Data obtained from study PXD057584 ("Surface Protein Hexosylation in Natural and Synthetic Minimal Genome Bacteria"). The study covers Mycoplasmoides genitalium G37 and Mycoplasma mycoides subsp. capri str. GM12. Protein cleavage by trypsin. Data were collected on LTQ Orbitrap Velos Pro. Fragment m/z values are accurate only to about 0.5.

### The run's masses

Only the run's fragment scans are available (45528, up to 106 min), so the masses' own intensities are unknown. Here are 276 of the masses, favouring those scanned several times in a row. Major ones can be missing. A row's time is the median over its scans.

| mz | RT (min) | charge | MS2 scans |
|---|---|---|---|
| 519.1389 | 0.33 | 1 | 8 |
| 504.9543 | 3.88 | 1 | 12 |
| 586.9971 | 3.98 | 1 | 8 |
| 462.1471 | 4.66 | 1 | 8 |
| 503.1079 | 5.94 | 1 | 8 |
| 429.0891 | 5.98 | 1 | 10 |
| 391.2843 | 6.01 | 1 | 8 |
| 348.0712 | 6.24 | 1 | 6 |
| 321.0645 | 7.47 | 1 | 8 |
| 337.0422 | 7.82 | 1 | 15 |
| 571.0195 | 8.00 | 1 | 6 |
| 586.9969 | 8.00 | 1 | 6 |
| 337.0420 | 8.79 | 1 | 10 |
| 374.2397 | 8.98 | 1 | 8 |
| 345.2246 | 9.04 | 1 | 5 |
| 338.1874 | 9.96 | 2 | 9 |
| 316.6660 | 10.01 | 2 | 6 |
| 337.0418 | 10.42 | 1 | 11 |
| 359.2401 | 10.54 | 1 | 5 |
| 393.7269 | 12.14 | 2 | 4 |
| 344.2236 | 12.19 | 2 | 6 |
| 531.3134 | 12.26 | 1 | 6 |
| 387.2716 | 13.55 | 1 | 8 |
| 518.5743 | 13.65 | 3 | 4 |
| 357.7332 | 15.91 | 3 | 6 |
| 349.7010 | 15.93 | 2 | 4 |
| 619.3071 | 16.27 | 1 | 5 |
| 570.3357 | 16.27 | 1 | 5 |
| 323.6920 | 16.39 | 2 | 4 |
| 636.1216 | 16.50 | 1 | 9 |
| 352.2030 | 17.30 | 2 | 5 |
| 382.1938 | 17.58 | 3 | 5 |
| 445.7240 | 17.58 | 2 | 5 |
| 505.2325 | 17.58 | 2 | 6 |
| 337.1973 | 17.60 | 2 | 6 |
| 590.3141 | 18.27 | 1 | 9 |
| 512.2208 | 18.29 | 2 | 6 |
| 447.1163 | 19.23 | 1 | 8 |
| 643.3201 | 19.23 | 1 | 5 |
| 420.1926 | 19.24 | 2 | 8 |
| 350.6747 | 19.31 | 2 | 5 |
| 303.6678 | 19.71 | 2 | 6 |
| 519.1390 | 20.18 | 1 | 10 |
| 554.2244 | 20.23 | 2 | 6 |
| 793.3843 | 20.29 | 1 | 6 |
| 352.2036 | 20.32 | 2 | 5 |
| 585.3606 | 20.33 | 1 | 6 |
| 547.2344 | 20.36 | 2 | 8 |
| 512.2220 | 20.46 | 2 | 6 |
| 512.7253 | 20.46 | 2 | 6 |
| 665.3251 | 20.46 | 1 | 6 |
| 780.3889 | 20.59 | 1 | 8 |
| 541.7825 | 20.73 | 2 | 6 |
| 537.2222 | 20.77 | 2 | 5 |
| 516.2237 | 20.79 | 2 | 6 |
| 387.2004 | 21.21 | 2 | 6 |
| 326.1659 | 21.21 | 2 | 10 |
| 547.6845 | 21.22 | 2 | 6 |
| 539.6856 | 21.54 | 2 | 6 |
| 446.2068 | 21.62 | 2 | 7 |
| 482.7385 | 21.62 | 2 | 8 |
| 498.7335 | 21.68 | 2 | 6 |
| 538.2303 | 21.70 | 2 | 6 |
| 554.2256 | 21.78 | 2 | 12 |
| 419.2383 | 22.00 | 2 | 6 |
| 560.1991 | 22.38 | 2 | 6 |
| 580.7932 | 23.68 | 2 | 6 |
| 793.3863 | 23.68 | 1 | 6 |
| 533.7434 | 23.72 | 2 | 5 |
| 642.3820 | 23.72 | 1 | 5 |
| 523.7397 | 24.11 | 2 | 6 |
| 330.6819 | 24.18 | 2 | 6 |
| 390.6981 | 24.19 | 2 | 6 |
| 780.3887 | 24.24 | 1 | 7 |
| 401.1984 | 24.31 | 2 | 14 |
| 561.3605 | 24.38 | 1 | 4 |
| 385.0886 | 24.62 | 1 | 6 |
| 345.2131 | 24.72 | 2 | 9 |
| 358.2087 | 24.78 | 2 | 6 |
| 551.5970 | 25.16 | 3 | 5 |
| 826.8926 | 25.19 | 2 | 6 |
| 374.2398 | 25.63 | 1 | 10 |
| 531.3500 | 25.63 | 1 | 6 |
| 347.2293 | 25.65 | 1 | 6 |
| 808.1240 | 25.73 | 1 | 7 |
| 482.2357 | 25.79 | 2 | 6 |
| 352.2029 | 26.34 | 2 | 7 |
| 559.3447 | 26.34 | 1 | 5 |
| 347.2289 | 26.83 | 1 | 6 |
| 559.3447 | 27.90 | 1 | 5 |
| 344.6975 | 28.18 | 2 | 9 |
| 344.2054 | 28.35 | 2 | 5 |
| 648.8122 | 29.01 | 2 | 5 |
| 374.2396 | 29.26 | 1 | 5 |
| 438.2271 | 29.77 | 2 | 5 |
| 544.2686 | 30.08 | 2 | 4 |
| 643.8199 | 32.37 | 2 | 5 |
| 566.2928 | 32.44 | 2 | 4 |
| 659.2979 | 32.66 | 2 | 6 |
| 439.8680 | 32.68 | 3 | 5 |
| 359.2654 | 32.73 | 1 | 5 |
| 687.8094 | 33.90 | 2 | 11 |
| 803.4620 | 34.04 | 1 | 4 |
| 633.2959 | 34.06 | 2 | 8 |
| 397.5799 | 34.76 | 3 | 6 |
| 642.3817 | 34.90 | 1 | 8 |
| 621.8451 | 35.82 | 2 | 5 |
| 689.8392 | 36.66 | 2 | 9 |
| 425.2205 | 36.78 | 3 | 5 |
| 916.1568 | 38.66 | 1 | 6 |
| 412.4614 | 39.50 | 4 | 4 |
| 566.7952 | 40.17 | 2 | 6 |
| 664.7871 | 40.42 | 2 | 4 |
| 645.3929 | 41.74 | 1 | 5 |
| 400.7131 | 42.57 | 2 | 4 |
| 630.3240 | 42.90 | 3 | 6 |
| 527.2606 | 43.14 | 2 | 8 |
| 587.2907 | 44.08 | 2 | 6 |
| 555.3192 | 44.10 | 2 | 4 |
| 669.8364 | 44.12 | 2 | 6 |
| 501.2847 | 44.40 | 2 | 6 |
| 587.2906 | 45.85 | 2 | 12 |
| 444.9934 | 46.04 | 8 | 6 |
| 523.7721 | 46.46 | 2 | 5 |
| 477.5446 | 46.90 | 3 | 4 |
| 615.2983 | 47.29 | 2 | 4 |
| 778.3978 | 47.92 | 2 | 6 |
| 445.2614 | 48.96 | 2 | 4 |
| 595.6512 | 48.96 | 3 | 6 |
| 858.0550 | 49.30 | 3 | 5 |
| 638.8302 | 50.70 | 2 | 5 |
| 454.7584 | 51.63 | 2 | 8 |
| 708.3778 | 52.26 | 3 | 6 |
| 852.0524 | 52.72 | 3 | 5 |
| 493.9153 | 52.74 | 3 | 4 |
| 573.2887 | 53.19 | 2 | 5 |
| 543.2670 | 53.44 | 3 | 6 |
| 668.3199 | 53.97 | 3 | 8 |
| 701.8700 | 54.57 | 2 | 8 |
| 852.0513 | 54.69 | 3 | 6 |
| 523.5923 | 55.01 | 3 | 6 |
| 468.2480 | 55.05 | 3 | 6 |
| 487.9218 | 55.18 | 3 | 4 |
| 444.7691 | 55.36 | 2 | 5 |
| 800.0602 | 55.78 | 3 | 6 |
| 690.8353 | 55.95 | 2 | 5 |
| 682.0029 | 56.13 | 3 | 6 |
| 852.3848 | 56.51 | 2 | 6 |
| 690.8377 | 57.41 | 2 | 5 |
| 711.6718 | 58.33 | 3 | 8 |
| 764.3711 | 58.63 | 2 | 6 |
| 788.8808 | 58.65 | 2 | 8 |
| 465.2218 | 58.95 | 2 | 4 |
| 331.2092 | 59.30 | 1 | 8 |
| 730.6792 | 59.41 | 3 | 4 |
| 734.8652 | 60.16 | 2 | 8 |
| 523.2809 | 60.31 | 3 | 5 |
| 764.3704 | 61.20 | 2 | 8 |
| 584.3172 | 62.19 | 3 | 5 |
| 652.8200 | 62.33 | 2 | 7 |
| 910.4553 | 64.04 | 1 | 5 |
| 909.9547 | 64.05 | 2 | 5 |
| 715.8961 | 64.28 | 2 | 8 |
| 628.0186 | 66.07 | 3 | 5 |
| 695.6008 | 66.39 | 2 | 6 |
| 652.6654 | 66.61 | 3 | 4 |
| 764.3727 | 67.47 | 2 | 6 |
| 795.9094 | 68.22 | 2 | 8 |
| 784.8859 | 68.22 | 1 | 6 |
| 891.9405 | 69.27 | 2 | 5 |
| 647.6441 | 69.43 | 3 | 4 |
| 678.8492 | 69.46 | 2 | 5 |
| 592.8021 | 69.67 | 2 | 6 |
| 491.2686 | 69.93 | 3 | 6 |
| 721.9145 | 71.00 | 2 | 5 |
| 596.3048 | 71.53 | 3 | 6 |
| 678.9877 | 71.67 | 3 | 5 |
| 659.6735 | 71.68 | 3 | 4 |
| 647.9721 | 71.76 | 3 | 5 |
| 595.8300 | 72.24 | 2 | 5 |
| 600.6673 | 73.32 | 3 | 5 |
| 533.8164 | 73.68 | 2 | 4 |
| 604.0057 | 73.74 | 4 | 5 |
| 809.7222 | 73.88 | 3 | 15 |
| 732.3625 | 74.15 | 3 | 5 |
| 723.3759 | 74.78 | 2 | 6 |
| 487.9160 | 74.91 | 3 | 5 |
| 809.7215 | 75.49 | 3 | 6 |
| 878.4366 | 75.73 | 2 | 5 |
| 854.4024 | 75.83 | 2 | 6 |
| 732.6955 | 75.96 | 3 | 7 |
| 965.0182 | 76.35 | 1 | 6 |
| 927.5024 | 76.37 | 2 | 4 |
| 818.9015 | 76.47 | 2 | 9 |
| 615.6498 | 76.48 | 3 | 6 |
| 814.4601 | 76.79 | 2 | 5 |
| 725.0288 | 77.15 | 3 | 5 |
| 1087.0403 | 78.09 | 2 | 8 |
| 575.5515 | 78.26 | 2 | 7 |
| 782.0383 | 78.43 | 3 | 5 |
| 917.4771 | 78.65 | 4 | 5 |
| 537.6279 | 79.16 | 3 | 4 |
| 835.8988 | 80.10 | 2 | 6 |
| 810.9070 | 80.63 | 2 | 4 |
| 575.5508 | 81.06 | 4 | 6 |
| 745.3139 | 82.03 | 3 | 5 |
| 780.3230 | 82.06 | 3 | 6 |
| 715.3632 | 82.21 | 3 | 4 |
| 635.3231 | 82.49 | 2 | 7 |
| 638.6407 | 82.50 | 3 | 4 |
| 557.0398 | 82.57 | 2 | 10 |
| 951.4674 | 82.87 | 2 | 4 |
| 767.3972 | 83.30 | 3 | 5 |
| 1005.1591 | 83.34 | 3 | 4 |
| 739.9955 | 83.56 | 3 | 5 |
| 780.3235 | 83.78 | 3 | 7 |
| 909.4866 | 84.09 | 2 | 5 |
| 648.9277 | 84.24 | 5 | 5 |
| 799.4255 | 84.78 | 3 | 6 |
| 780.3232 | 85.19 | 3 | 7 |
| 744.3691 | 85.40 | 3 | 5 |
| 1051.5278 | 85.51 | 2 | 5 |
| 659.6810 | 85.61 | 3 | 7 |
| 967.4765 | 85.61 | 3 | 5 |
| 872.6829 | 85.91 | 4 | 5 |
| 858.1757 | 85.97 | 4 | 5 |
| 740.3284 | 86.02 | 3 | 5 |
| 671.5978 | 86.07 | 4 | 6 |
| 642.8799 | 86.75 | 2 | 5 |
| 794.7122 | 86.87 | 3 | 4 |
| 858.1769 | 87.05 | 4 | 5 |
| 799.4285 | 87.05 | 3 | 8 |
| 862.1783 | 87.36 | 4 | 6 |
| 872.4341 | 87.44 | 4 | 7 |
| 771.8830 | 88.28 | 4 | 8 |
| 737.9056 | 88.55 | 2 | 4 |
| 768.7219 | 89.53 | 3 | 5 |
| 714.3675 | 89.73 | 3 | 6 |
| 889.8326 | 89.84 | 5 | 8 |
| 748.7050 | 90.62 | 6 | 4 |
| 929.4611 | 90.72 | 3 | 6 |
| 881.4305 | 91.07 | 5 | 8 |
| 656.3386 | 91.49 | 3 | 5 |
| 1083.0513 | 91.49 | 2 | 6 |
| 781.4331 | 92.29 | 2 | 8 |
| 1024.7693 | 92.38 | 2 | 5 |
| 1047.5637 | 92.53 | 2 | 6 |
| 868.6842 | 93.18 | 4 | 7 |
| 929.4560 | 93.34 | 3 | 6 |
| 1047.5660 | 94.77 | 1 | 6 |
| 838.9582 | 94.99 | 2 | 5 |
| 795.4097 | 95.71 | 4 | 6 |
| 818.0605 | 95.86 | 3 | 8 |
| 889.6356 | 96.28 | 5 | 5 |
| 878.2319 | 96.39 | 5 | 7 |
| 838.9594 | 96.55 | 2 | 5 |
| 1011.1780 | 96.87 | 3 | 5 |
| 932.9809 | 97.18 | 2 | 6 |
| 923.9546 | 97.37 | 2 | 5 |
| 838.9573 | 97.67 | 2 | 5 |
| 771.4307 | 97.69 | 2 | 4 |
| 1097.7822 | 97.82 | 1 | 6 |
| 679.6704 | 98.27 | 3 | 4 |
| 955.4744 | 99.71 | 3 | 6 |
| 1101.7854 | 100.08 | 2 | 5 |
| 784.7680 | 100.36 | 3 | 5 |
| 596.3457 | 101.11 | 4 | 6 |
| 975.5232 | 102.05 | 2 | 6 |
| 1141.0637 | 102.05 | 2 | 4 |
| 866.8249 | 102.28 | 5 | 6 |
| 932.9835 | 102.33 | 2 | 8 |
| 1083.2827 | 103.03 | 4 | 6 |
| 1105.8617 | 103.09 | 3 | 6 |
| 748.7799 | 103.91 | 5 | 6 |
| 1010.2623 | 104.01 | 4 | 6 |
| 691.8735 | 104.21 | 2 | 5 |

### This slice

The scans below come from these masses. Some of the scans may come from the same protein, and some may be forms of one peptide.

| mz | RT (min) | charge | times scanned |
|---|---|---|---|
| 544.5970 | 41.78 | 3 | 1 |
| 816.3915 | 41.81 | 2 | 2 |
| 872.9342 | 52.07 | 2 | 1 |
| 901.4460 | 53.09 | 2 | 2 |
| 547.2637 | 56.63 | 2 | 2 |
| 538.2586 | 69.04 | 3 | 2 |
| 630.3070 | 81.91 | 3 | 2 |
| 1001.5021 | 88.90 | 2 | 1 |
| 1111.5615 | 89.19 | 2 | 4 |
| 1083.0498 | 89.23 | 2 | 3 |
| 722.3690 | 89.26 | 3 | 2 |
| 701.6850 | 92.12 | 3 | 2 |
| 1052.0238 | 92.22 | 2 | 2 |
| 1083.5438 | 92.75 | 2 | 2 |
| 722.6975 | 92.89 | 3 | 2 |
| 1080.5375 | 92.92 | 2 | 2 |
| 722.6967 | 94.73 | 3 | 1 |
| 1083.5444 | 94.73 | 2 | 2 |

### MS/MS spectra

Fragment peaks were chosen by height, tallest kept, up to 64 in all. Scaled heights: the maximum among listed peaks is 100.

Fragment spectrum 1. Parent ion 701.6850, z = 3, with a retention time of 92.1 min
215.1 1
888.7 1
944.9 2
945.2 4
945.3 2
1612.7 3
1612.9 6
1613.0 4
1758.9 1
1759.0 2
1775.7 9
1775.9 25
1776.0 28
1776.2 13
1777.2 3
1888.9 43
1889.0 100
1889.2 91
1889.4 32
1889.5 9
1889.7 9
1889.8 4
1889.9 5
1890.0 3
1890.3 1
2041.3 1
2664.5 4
Peptide matches: {"TLLYNIHTNDWDDELLK": "60%"}
Fragment ions:
945.2 y_15++
1612.9 y_13
1776.0 y_14
1889.0 y_15

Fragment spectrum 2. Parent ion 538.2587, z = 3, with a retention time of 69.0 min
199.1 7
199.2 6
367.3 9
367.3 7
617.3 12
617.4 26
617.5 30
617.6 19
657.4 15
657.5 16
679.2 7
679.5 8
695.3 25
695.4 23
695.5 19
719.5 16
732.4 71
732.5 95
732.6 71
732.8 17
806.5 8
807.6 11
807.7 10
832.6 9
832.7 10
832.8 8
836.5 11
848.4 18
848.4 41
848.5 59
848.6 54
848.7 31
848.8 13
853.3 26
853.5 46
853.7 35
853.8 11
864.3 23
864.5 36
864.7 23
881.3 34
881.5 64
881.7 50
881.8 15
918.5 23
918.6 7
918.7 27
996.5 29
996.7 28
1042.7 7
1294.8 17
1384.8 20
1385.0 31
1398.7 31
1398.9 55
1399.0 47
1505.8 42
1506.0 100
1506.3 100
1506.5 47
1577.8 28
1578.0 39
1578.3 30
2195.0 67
Peptide matches: {"NIHTNDWDDELLK": "60%"}
Fragment ions:
617.5 y_5
695.3 b_6
732.5 y_6
881.5 b_7
918.7 y_7
996.5 b_8

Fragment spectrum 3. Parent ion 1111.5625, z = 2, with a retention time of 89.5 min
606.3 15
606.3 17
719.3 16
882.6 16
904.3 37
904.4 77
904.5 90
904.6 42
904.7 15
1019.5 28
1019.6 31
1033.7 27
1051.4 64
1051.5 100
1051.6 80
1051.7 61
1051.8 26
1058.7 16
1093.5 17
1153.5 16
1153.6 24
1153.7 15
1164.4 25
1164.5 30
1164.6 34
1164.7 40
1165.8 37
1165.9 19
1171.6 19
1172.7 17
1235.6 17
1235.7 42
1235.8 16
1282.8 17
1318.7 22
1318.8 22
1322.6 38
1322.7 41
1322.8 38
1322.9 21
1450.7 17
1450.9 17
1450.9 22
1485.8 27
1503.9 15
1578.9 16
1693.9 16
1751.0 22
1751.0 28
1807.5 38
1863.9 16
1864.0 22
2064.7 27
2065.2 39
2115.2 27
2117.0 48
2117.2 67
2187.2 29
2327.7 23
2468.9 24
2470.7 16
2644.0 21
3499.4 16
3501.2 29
Peptide matches: {"IASSIGDQQSALFGQLC(+57.02)LE(+57.02)K": "70%"}
Fragment ions:
606.3 y_4
719.3 y_5
882.6 b_9-H2O
904.5 y_7
1019.6 y_18++
1033.7 y_8-H2O
1051.5 y_8
1058.7 b_11
1153.6 b_12-H2O
1164.7 y_9
1165.8 y_9 13C
1171.6 b_12
1172.7 b_12 13C
1235.7 y_10
1318.8 b_13
1322.7 y_11
1450.9 y_12
1485.8 b_15-H2O
1503.9 b_15
1578.9 y_13
1693.9 y_14
1751.0 y_15
1864.0 y_16

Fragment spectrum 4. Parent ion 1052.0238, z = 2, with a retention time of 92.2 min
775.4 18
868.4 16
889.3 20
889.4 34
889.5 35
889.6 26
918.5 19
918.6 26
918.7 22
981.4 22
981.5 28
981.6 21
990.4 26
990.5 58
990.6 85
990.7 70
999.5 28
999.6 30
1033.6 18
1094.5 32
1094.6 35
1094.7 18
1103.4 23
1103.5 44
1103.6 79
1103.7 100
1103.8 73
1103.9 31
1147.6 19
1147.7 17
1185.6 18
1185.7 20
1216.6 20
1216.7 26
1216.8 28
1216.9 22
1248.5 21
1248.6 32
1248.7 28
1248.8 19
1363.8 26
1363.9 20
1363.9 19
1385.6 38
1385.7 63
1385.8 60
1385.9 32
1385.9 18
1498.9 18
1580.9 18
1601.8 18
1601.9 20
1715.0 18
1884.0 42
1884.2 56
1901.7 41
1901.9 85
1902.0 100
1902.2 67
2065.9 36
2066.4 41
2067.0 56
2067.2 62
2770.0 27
Peptide matches: {"TLLYNIHTNDWDDELLK": "90%"}
Fragment ions:
918.6 y_7
1033.6 y_8
1147.6 y_9
1185.7 b_10
1248.6 y_10
1385.7 y_11
1498.9 y_12
1601.9 b_13

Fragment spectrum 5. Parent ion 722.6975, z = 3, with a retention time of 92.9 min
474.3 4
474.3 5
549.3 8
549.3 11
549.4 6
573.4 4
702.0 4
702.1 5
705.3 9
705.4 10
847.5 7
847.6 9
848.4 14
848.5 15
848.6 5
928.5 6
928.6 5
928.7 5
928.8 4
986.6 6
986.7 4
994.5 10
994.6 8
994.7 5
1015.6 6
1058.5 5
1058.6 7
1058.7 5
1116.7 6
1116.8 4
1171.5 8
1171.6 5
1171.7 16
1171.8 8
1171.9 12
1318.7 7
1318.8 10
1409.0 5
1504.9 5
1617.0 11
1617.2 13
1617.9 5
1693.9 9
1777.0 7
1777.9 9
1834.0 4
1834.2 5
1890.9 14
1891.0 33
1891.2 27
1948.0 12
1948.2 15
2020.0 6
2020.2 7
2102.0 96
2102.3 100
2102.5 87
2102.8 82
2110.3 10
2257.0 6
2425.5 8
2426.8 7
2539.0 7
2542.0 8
Peptide matches: {"IASSIGDQQSALFGQ(+0.98)LC(+57.02)LEK": "30%"}
Fragment ions:
549.3 y_4
848.5 y_7
1058.6 b_11
1171.7 b_12
1318.8 b_13
1777.9 b_17
1891.0 b_18
2020.2 b_19

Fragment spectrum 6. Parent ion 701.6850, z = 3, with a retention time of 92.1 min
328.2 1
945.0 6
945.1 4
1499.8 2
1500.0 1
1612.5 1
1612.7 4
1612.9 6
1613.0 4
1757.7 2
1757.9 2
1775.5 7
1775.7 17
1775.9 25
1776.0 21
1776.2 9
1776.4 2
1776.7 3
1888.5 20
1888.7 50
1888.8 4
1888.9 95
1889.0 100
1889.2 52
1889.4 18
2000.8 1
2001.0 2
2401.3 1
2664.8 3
Peptide matches: {"TLLYNIHTNDWDDELLK": "60%"}
Fragment ions:
328.2 b_3
945.0 y_15++
1612.9 y_13
1775.9 y_14
1889.0 y_15

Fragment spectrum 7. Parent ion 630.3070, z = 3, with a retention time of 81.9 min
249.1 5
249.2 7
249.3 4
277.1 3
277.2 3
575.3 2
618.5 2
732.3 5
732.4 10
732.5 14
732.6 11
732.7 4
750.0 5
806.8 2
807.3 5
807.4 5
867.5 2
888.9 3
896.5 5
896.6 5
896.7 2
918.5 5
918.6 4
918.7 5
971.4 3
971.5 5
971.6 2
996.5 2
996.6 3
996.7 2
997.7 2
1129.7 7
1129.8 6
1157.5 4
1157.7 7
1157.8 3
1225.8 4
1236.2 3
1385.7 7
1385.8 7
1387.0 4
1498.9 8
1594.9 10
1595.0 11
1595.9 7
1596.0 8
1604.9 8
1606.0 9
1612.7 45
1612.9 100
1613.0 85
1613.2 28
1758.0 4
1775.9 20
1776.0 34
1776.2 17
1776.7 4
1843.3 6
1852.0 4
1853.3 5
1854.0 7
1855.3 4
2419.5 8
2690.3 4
Compared with scan 4, the neutral mass is about 214.13 Da lighter. The peaks in common include scan 4's y_7, y_11 and y_12. Shifted by that mass: that scan's b_10 to 971.5 (b_8 here).
Peptide matches: {"LYNIHTNDWDDELLK": "65%"}
Fragment ions:
249.2 a_2
277.2 b_2
732.5 y_6
918.7 y_7
971.5 b_8
1157.7 b_9
1385.7 y_11
1498.9 y_12
1595.0 y_13-H2O
1595.9 y_13-H2O 13C
1612.9 y_13
1758.0 y_14-H2O
1776.0 y_14

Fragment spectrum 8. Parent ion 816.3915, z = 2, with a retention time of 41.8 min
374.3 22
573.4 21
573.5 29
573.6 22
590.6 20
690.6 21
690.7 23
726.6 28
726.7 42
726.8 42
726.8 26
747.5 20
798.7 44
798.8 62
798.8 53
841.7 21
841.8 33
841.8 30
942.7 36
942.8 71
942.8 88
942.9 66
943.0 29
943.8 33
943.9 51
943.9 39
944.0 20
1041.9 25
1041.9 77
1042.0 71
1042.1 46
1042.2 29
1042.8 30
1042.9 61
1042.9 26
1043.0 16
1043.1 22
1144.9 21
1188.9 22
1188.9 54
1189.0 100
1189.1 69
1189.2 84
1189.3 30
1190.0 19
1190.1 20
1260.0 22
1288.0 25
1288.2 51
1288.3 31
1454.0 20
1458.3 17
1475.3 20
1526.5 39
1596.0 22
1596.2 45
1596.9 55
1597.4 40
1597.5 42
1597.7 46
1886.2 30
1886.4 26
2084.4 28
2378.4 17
Peptide matches: {"TGGEVFVTDHTNAQR": "85%"}
Fragment ions:
573.6 b_6-H2O
690.7 b_7
726.8 y_6
841.8 y_7
942.8 y_8
1041.9 y_9
1144.9 b_11
1189.0 y_10
1288.0 y_11

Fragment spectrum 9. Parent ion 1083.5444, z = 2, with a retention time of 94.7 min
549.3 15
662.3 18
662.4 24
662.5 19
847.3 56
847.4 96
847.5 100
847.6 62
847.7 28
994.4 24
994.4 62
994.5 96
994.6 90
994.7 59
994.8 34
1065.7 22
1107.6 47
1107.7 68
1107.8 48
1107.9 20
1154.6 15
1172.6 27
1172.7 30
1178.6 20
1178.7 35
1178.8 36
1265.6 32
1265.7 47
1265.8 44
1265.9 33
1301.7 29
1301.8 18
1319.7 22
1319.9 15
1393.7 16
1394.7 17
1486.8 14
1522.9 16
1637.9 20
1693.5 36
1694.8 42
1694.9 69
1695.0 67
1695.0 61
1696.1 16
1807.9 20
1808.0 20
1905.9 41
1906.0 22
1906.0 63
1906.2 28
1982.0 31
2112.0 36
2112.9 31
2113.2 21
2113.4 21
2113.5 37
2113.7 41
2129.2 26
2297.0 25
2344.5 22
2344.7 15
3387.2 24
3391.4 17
Peptide matches: {"IASSIGDQ(+0.98)QSALFGQLC(+57.02)LEK": "55%", "IASSIGDQQ(+0.98)SALFGQLC(+57.02)LEK": "45%"}
The site of the modification is ambiguous.
Fragment ions (first sequence):
549.3 y_4
662.4 y_5
847.5 y_7
994.5 y_8
1107.7 y_9
1154.6 b_12-H2O
1172.7 b_12
1178.8 y_10
1265.7 y_11
1301.7 b_13-H2O
1319.7 b_13
1393.7 y_12
1394.7 y_12 13C
1486.8 b_15-H2O
1522.9 y_13
1637.9 y_14
1694.9 y_15
1807.9 y_16
1982.0 y_18

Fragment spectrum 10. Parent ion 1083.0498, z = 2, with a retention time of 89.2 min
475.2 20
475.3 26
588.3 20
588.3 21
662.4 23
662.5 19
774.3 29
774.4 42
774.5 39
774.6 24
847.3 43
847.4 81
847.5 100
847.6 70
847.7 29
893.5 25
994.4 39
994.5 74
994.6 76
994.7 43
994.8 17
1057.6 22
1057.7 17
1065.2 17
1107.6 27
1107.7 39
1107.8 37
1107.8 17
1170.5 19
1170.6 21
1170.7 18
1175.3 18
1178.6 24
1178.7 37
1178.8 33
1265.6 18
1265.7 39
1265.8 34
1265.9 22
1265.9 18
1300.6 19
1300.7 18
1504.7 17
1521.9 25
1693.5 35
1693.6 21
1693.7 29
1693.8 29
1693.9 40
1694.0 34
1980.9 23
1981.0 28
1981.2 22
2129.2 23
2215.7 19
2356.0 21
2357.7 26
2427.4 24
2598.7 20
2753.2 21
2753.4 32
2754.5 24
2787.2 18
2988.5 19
Peptide matches: {"IASSIGDQQSALFGQLC(+57.02)LEK": "90%"}
Fragment ions:
662.4 y_5
847.5 y_7
994.6 y_8
1107.7 y_9
1178.7 y_10
1265.7 y_11
1300.6 b_13-H2O
1504.7 y_13-NH3
1521.9 y_13
1693.9 y_15
1981.0 y_18

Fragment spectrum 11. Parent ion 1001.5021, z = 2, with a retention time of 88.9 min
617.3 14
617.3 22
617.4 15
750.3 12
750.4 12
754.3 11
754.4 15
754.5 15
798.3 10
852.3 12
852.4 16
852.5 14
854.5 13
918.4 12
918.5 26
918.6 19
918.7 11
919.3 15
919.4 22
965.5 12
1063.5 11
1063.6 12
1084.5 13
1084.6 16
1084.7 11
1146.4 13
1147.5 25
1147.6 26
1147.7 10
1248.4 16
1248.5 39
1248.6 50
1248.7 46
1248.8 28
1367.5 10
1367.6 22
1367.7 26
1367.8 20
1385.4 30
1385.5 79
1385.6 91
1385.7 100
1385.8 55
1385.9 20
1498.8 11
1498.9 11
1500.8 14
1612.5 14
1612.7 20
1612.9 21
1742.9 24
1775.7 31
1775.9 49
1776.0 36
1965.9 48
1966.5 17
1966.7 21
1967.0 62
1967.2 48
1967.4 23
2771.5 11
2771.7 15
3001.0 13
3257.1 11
Compared with scan 4, the neutral mass is about 101.04 Da lighter. Shared peaks include that scan's y_7, y_9, y_10, y_11 and y_12. Moved by the same mass: scan 4's b_10 to 1084.6 (b_9 here), b_13 to 1500.8 (b_12 here).
Peptide matches: {"LLYNIHTNDWDDELLK": "99%"}
Fragment ions:
617.3 y_5 or b_5
750.3 y_12++
754.4 b_6
918.5 y_7
1084.6 b_9
1147.6 y_9
1248.6 y_10
1367.5 b_11-H2O or y_11-H2O
1385.7 y_11
1498.9 y_12
1500.8 b_12
1612.9 y_13
1742.9 b_14
1775.9 y_14

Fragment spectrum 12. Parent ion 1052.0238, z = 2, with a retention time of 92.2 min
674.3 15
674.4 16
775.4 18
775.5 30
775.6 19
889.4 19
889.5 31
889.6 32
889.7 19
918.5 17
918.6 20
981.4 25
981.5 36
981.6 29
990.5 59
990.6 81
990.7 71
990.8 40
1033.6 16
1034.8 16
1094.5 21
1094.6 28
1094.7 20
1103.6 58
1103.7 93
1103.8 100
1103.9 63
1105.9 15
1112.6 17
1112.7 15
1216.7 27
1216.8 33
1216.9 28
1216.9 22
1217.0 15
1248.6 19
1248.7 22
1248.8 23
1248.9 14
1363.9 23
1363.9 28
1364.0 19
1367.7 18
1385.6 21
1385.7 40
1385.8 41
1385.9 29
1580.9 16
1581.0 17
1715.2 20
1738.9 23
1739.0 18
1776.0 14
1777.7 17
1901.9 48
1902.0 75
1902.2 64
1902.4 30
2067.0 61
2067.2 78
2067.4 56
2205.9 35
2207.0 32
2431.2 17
Peptide matches: {"VTYGTGC(+57.02)FILTNTGEEIVK as its M+1 isotope": "90%"}
Fragment ions:
674.4 y_6
775.5 y_7
889.6 y_8
981.5 b_9-H2O
990.6 y_9
1094.6 b_10-H2O
1103.8 y_10
1112.6 b_10
1216.8 y_11
1363.9 y_12
1581.0 y_14
1738.9 y_16
1902.0 y_17

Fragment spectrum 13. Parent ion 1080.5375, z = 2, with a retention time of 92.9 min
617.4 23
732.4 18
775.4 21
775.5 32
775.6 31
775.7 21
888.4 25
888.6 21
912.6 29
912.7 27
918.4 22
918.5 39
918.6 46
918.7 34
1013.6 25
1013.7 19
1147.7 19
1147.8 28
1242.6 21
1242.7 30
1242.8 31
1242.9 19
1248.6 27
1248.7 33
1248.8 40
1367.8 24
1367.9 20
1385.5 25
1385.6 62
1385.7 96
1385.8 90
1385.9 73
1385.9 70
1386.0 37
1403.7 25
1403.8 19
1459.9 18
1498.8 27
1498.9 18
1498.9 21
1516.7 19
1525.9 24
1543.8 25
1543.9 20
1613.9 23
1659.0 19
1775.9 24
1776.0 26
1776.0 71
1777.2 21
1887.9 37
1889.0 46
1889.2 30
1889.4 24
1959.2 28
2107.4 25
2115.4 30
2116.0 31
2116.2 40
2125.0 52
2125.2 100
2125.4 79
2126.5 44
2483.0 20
Against scan 4, this peptide measures about 57.03 Da heavier. Shared peaks include that scan's y_7, y_9, y_10, y_11 and y_12. Shifted by that mass: scan 4's b_10 to 1242.8, b_13 to 1659.0.
Peptide matches: {"(+57.02)-TLLYNIHTNDWDDELLK": "70%"}
Fragment ions:
617.4 y_5
732.4 y_6
775.5 b_6
888.4 y_14++
912.6 b_7
918.6 y_7
1013.6 b_8
1147.8 y_9
1242.8 b_10
1248.8 y_10
1367.8 y_11-H2O
1385.7 y_11
1498.8 y_12
1525.9 b_12-H2O
1543.8 b_12
1659.0 b_13
1776.0 y_14
1777.2 y_14 13C
1889.0 y_15

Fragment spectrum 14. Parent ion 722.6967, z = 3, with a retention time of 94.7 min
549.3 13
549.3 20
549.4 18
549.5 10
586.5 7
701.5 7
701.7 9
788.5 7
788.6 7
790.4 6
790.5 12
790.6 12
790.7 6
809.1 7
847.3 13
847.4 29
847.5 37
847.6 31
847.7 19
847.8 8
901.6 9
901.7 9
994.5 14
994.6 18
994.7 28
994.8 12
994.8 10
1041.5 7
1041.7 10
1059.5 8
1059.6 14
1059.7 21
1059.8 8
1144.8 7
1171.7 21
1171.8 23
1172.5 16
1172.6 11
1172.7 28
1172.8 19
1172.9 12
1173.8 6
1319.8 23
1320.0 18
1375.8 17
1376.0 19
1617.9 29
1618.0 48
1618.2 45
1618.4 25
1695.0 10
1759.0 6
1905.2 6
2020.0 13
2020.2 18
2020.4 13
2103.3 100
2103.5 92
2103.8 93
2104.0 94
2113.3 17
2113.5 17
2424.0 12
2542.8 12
Peptide matches: {"IASSIGDQ(+0.98)QSALFGQLC(+57.02)LEK": "45%", "IASSIGDQQ(+0.98)SALFGQLC(+57.02)LEK": "40%"}
The site of the modification is ambiguous.
Fragment ions (first sequence):
549.3 y_4
790.6 y_6
847.5 y_7
901.6 b_9
994.7 y_8
1041.7 b_11-H2O
1059.7 b_11
1144.8 a_12
1172.7 b_12
1319.8 b_13
1375.8 y_12-H2O
1618.0 b_16
1695.0 y_15
2020.2 b_19

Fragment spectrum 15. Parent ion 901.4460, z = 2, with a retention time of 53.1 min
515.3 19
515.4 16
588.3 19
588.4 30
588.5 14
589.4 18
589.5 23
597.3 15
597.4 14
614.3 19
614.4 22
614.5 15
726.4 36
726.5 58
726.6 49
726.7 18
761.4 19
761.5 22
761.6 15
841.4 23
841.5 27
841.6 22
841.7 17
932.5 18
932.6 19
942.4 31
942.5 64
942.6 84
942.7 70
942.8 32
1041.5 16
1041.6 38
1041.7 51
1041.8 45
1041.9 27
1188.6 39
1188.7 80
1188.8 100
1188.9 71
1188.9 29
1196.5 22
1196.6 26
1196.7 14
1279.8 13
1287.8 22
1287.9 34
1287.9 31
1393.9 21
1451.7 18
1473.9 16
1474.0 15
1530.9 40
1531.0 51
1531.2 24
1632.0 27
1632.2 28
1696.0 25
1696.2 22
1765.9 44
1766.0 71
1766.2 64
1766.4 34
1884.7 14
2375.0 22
Peptide matches: {"(+57.02)-LTGGEVFVTDHTNAQR": "35%"}
Fragment ions:
515.3 b_5
614.4 b_6
726.5 y_6
761.5 b_7
841.5 y_7
942.6 y_8
1041.7 y_9
1188.8 y_10
1287.9 y_11
1473.9 y_13
1531.0 y_14
1632.2 y_15

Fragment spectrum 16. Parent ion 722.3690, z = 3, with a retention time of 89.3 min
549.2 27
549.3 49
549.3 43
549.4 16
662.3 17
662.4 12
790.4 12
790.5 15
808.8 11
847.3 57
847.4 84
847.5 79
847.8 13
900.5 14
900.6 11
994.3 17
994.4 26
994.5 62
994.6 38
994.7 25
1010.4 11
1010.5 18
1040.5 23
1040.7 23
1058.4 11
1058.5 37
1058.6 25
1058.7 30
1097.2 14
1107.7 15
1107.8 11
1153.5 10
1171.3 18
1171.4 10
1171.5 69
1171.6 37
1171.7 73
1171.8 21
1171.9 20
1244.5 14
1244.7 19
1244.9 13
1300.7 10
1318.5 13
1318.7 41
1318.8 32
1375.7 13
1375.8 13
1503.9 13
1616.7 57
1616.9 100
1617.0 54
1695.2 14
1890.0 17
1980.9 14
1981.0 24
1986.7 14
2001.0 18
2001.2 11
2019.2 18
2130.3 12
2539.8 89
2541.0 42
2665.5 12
Same neutral mass as scan 10, at another charge and at about the same time. The peaks in common include scan 10's y_5, y_7, y_8, y_9 and y_18.
Peptide matches: {"IASSIGDQQSALFGQLC(+57.02)LEK": "99%"}
Fragment ions:
549.3 y_4
662.3 y_5
790.5 y_6
808.8 b_16++
847.4 y_7
847.8 y_15++
900.5 b_9
994.5 y_8
1010.4 b_19++
1040.5 b_11-H2O
1058.5 b_11
1107.7 y_9
1153.5 b_12-H2O
1171.7 b_12
1300.7 b_13-H2O
1318.7 b_13
1375.7 b_14
1503.9 b_15
1616.9 b_16
1890.0 b_18
1981.0 y_18
2001.0 b_19-H2O
2019.2 b_19

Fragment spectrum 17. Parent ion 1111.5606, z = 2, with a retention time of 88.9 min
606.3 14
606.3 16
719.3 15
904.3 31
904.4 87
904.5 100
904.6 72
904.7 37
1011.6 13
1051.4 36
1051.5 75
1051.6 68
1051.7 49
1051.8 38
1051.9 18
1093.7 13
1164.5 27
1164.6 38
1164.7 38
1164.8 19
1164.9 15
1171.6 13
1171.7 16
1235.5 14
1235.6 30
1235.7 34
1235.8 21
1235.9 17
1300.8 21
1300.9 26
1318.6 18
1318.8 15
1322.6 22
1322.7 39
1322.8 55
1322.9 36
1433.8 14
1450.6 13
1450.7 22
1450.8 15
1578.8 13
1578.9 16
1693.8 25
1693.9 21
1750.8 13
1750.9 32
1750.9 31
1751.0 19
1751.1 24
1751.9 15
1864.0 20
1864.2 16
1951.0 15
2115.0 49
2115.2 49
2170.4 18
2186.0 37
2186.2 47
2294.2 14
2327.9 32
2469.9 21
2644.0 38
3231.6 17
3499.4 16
Relative to scan 16, the neutral mass is about 57.02 Da heavier. Shared peaks include that scan's b_12 and b_13. Moved by the same mass: scan 16's y_4 to 606.3, y_5 to 719.3, y_7 to 904.5, y_8 to 1051.5, y_9 to 1164.6.
Peptide matches: {"IASSIGDQQSALFGQLC(+57.02)LE(+57.02)K": "70%"}
Fragment ions:
606.3 y_4
719.3 y_5
904.5 y_7
1051.5 y_8
1164.6 y_9
1171.7 b_12
1235.7 y_10
1300.9 b_13-H2O
1318.6 b_13
1322.8 y_11
1433.8 y_12-NH3
1450.7 y_12
1578.9 y_13
1693.8 y_14
1750.9 y_15
1864.0 y_16
1951.0 y_17

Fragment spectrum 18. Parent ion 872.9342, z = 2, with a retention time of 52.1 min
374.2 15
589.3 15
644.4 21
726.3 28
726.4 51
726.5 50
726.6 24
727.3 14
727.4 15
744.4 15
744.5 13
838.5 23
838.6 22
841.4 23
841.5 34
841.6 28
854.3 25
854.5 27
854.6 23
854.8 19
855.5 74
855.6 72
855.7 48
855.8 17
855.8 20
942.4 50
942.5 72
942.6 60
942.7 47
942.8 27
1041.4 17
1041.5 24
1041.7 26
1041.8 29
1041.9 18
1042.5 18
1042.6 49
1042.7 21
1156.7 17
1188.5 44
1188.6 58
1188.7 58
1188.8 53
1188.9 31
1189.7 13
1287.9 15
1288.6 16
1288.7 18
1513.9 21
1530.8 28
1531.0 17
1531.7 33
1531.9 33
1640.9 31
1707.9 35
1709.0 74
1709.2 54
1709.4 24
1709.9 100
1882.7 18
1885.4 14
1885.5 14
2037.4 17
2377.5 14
Against scan 8, this peptide measures about 113.09 Da heavier. Shared peaks include that scan's y_6, y_7, y_8, y_9, y_10 and y_11.
Peptide matches: {"LTGGEVFVTDHTNAQR": "90%"}
Fragment ions:
374.2 y_3
589.3 y_5
644.4 y_11++
726.4 y_6
841.5 y_7
942.5 y_8
1041.8 y_9
1156.7 b_11
1188.7 y_10
1287.9 y_11
1513.9 y_14-NH3
1530.8 y_14

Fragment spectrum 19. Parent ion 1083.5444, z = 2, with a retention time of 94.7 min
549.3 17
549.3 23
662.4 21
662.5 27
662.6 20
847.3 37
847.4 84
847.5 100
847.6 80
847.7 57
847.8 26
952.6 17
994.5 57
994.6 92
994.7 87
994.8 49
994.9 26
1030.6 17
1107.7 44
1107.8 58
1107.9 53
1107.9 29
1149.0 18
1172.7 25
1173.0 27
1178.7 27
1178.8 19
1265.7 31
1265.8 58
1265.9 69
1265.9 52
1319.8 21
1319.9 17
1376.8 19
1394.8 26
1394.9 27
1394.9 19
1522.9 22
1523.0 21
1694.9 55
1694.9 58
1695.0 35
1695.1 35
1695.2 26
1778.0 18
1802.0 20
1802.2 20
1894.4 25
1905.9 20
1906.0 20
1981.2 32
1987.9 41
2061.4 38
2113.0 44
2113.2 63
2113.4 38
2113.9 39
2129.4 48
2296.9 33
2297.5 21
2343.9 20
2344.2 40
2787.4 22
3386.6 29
Compared with scan 16, the neutral mass is about 0.99 Da heavier. The peaks in common include that scan's y_4, y_5, y_7, y_8 and y_9.
Peptide matches: {"IASSIGDQQ(+0.98)SALFGQLC(+57.02)LEK": "90%", "IASSIGDQ(+0.98)QSALFGQLC(+57.02)LEK": "10%"}
The site of the modification is ambiguous.
Fragment ions (first sequence):
549.3 y_4
662.5 y_5
847.5 y_7
994.6 y_8
1107.8 y_9
1172.7 b_12
1178.7 y_10
1265.9 y_11
1319.8 b_13
1376.8 b_14
1394.9 y_12
1522.9 y_13
1694.9 y_15
1778.0 b_17

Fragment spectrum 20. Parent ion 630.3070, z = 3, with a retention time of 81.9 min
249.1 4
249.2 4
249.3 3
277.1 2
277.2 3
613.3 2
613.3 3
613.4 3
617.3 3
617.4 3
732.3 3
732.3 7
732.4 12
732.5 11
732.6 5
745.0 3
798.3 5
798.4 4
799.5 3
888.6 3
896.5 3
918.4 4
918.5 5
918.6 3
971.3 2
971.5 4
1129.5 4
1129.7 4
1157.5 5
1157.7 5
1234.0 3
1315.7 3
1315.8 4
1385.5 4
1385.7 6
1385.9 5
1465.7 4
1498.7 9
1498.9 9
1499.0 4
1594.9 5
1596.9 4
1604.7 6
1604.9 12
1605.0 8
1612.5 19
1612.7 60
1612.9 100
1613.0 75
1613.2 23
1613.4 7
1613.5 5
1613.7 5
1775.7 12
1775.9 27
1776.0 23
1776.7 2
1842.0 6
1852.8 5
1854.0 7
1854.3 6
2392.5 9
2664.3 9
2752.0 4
Compared with scan 11, the neutral mass is about 113.09 Da lighter. Shared peaks include scan 11's y_7, y_11, y_12, y_13 and y_14. Moved by the same mass: that scan's b_9 to 971.5 (b_8 here).
Peptide matches: {"LYNIHTNDWDDELLK": "99%"}
Fragment ions:
249.2 a_2
277.2 b_2
613.3 a_5
617.4 y_5
732.4 y_6
888.6 y_14++
918.5 y_7
971.5 b_8
1157.7 b_9
1385.7 y_11
1498.9 y_12
1594.9 y_13-H2O
1612.9 y_13
1775.9 y_14

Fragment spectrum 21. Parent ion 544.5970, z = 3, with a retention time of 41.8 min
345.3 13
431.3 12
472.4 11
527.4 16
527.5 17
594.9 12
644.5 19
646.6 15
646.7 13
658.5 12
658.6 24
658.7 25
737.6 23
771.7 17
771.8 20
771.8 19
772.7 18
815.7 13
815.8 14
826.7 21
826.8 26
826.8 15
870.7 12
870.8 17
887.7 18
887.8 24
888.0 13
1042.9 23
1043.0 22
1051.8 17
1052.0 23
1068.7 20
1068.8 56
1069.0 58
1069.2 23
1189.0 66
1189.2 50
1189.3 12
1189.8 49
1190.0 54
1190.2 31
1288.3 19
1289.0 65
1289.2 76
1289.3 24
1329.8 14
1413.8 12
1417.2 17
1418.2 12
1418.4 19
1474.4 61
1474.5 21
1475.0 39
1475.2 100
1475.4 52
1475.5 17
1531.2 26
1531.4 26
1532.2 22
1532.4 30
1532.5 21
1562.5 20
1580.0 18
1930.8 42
Peptide matches: {"TGGEVFVTDHTNAQR": "40%"}
Fragment ions:
345.3 b_4
594.9 y_10++
644.5 y_11++
737.6 y_13++
1329.8 b_13

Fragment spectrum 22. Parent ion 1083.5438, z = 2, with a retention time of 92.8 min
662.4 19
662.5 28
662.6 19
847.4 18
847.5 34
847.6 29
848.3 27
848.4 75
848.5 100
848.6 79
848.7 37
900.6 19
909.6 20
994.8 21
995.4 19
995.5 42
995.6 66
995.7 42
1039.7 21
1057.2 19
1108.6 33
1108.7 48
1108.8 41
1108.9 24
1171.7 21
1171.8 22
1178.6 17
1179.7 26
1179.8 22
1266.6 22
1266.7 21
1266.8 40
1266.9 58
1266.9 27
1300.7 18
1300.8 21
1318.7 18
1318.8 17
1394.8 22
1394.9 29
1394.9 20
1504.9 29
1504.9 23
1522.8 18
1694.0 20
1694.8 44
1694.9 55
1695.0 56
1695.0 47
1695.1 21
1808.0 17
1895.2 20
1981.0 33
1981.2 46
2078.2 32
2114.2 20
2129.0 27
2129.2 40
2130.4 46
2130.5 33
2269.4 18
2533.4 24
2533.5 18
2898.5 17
The same precursor as scan 19, but 2 min earlier. A modification may sit on another residue here, which would move the fragments between the two sites. Recurring here: scan 19's y_5, y_12, y_13 and y_15.
Peptide matches: {"IASSIGDQQSALFGQ(+0.98)LC(+57.02)LEK": "98%"}
Fragment ions:
662.5 y_5
848.5 y_7
900.6 b_9
995.6 y_8
1108.7 y_9
1171.8 b_12
1179.7 y_10
1266.9 y_11
1300.8 b_13-H2O
1318.7 b_13
1394.9 y_12
1504.9 b_15
1522.8 y_13
1695.0 y_15
1808.0 y_16
1895.2 y_17

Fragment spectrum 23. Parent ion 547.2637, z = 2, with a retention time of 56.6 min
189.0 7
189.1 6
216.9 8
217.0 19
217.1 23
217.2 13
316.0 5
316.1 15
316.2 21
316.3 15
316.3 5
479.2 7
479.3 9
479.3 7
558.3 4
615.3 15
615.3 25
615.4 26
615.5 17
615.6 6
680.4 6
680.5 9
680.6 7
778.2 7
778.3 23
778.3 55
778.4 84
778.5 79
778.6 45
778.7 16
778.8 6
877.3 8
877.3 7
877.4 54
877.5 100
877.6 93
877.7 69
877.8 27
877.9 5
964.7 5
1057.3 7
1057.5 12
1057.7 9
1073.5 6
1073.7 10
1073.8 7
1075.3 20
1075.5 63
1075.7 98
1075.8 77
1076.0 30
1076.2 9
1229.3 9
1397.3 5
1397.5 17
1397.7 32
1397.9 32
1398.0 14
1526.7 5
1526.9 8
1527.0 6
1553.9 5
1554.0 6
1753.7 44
Peptide matches: {"SEVYGYTFK": "70%"}
Fragment ions:
189.0 a_2
217.1 b_2
316.2 b_3
479.3 b_4
558.3 y_4
615.4 y_5
778.4 y_6
877.5 y_7

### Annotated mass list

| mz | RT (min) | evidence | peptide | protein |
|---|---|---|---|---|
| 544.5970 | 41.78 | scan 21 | TGGEVFVTDHTNAQR (only a guess) | glpK, if the peptide is right |
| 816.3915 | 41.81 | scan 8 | TGGEVFVTDHTNAQR | glpK |
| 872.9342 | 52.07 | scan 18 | LTGGEVFVTDHTNAQR | glpK |
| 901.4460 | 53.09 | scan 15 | (+57.02)-LTGGEVFVTDHTNAQR (only a guess) | glpK, if the peptide is right |
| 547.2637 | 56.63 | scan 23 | SEVYGYTFK (uncertain) | glpK, if the peptide is right |
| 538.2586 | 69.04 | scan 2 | NIHTNDWDDELLK (uncertain) | glpK, if the peptide is right |
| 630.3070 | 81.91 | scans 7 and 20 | LYNIHTNDWDDELLK | glpK |
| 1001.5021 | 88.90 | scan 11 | LLYNIHTNDWDDELLK | glpK |
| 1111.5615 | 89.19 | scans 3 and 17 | IASSIGDQQSALFGQLC(+57.02)LE(+57.02)K (uncertain) | glpK, if the peptide is right |
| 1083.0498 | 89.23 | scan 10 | IASSIGDQQSALFGQLC(+57.02)LEK | glpK |
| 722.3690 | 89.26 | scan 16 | IASSIGDQQSALFGQLC(+57.02)LEK | glpK |
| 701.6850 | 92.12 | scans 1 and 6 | TLLYNIHTNDWDDELLK (uncertain) | glpK, if the peptide is right |
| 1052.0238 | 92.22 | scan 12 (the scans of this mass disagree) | VTYGTGC(+57.02)FILTNTGEEIVK as its M+1 isotope | glpK |
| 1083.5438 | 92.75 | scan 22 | IASSIGDQQSALFGQ(+0.98)LC(+57.02)LEK | glpK |
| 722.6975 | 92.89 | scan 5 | IASSIGDQQSALFGQ(+0.98)LC(+57.02)LEK (only a guess) | glpK, if the peptide is right |
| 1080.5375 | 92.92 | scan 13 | (+57.02)-TLLYNIHTNDWDDELLK (uncertain) | glpK, if the peptide is right |
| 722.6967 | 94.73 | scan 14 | IASSIGDQ(+0.98)QSALFGQLC(+57.02)LEK (site uncertain) | glpK |
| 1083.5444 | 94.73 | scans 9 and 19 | IASSIGDQQ(+0.98)SALFGQLC(+57.02)LEK (site uncertain) | glpK |

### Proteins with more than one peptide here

- Scans 4, 8, 9, 10, 11, 12, 14, 16, 18, 19, 20 and 22: 7 peptides of Glycerol kinase (glpK, Q6MTY7, Mycoplasma mycoides). These scans cover residues 174-206, 243-262 and 267-285 of its 505 residues. Scans 1, 2, 3, 5, 6, 7, 13, 15, 17, 21 and 23 may belong here too.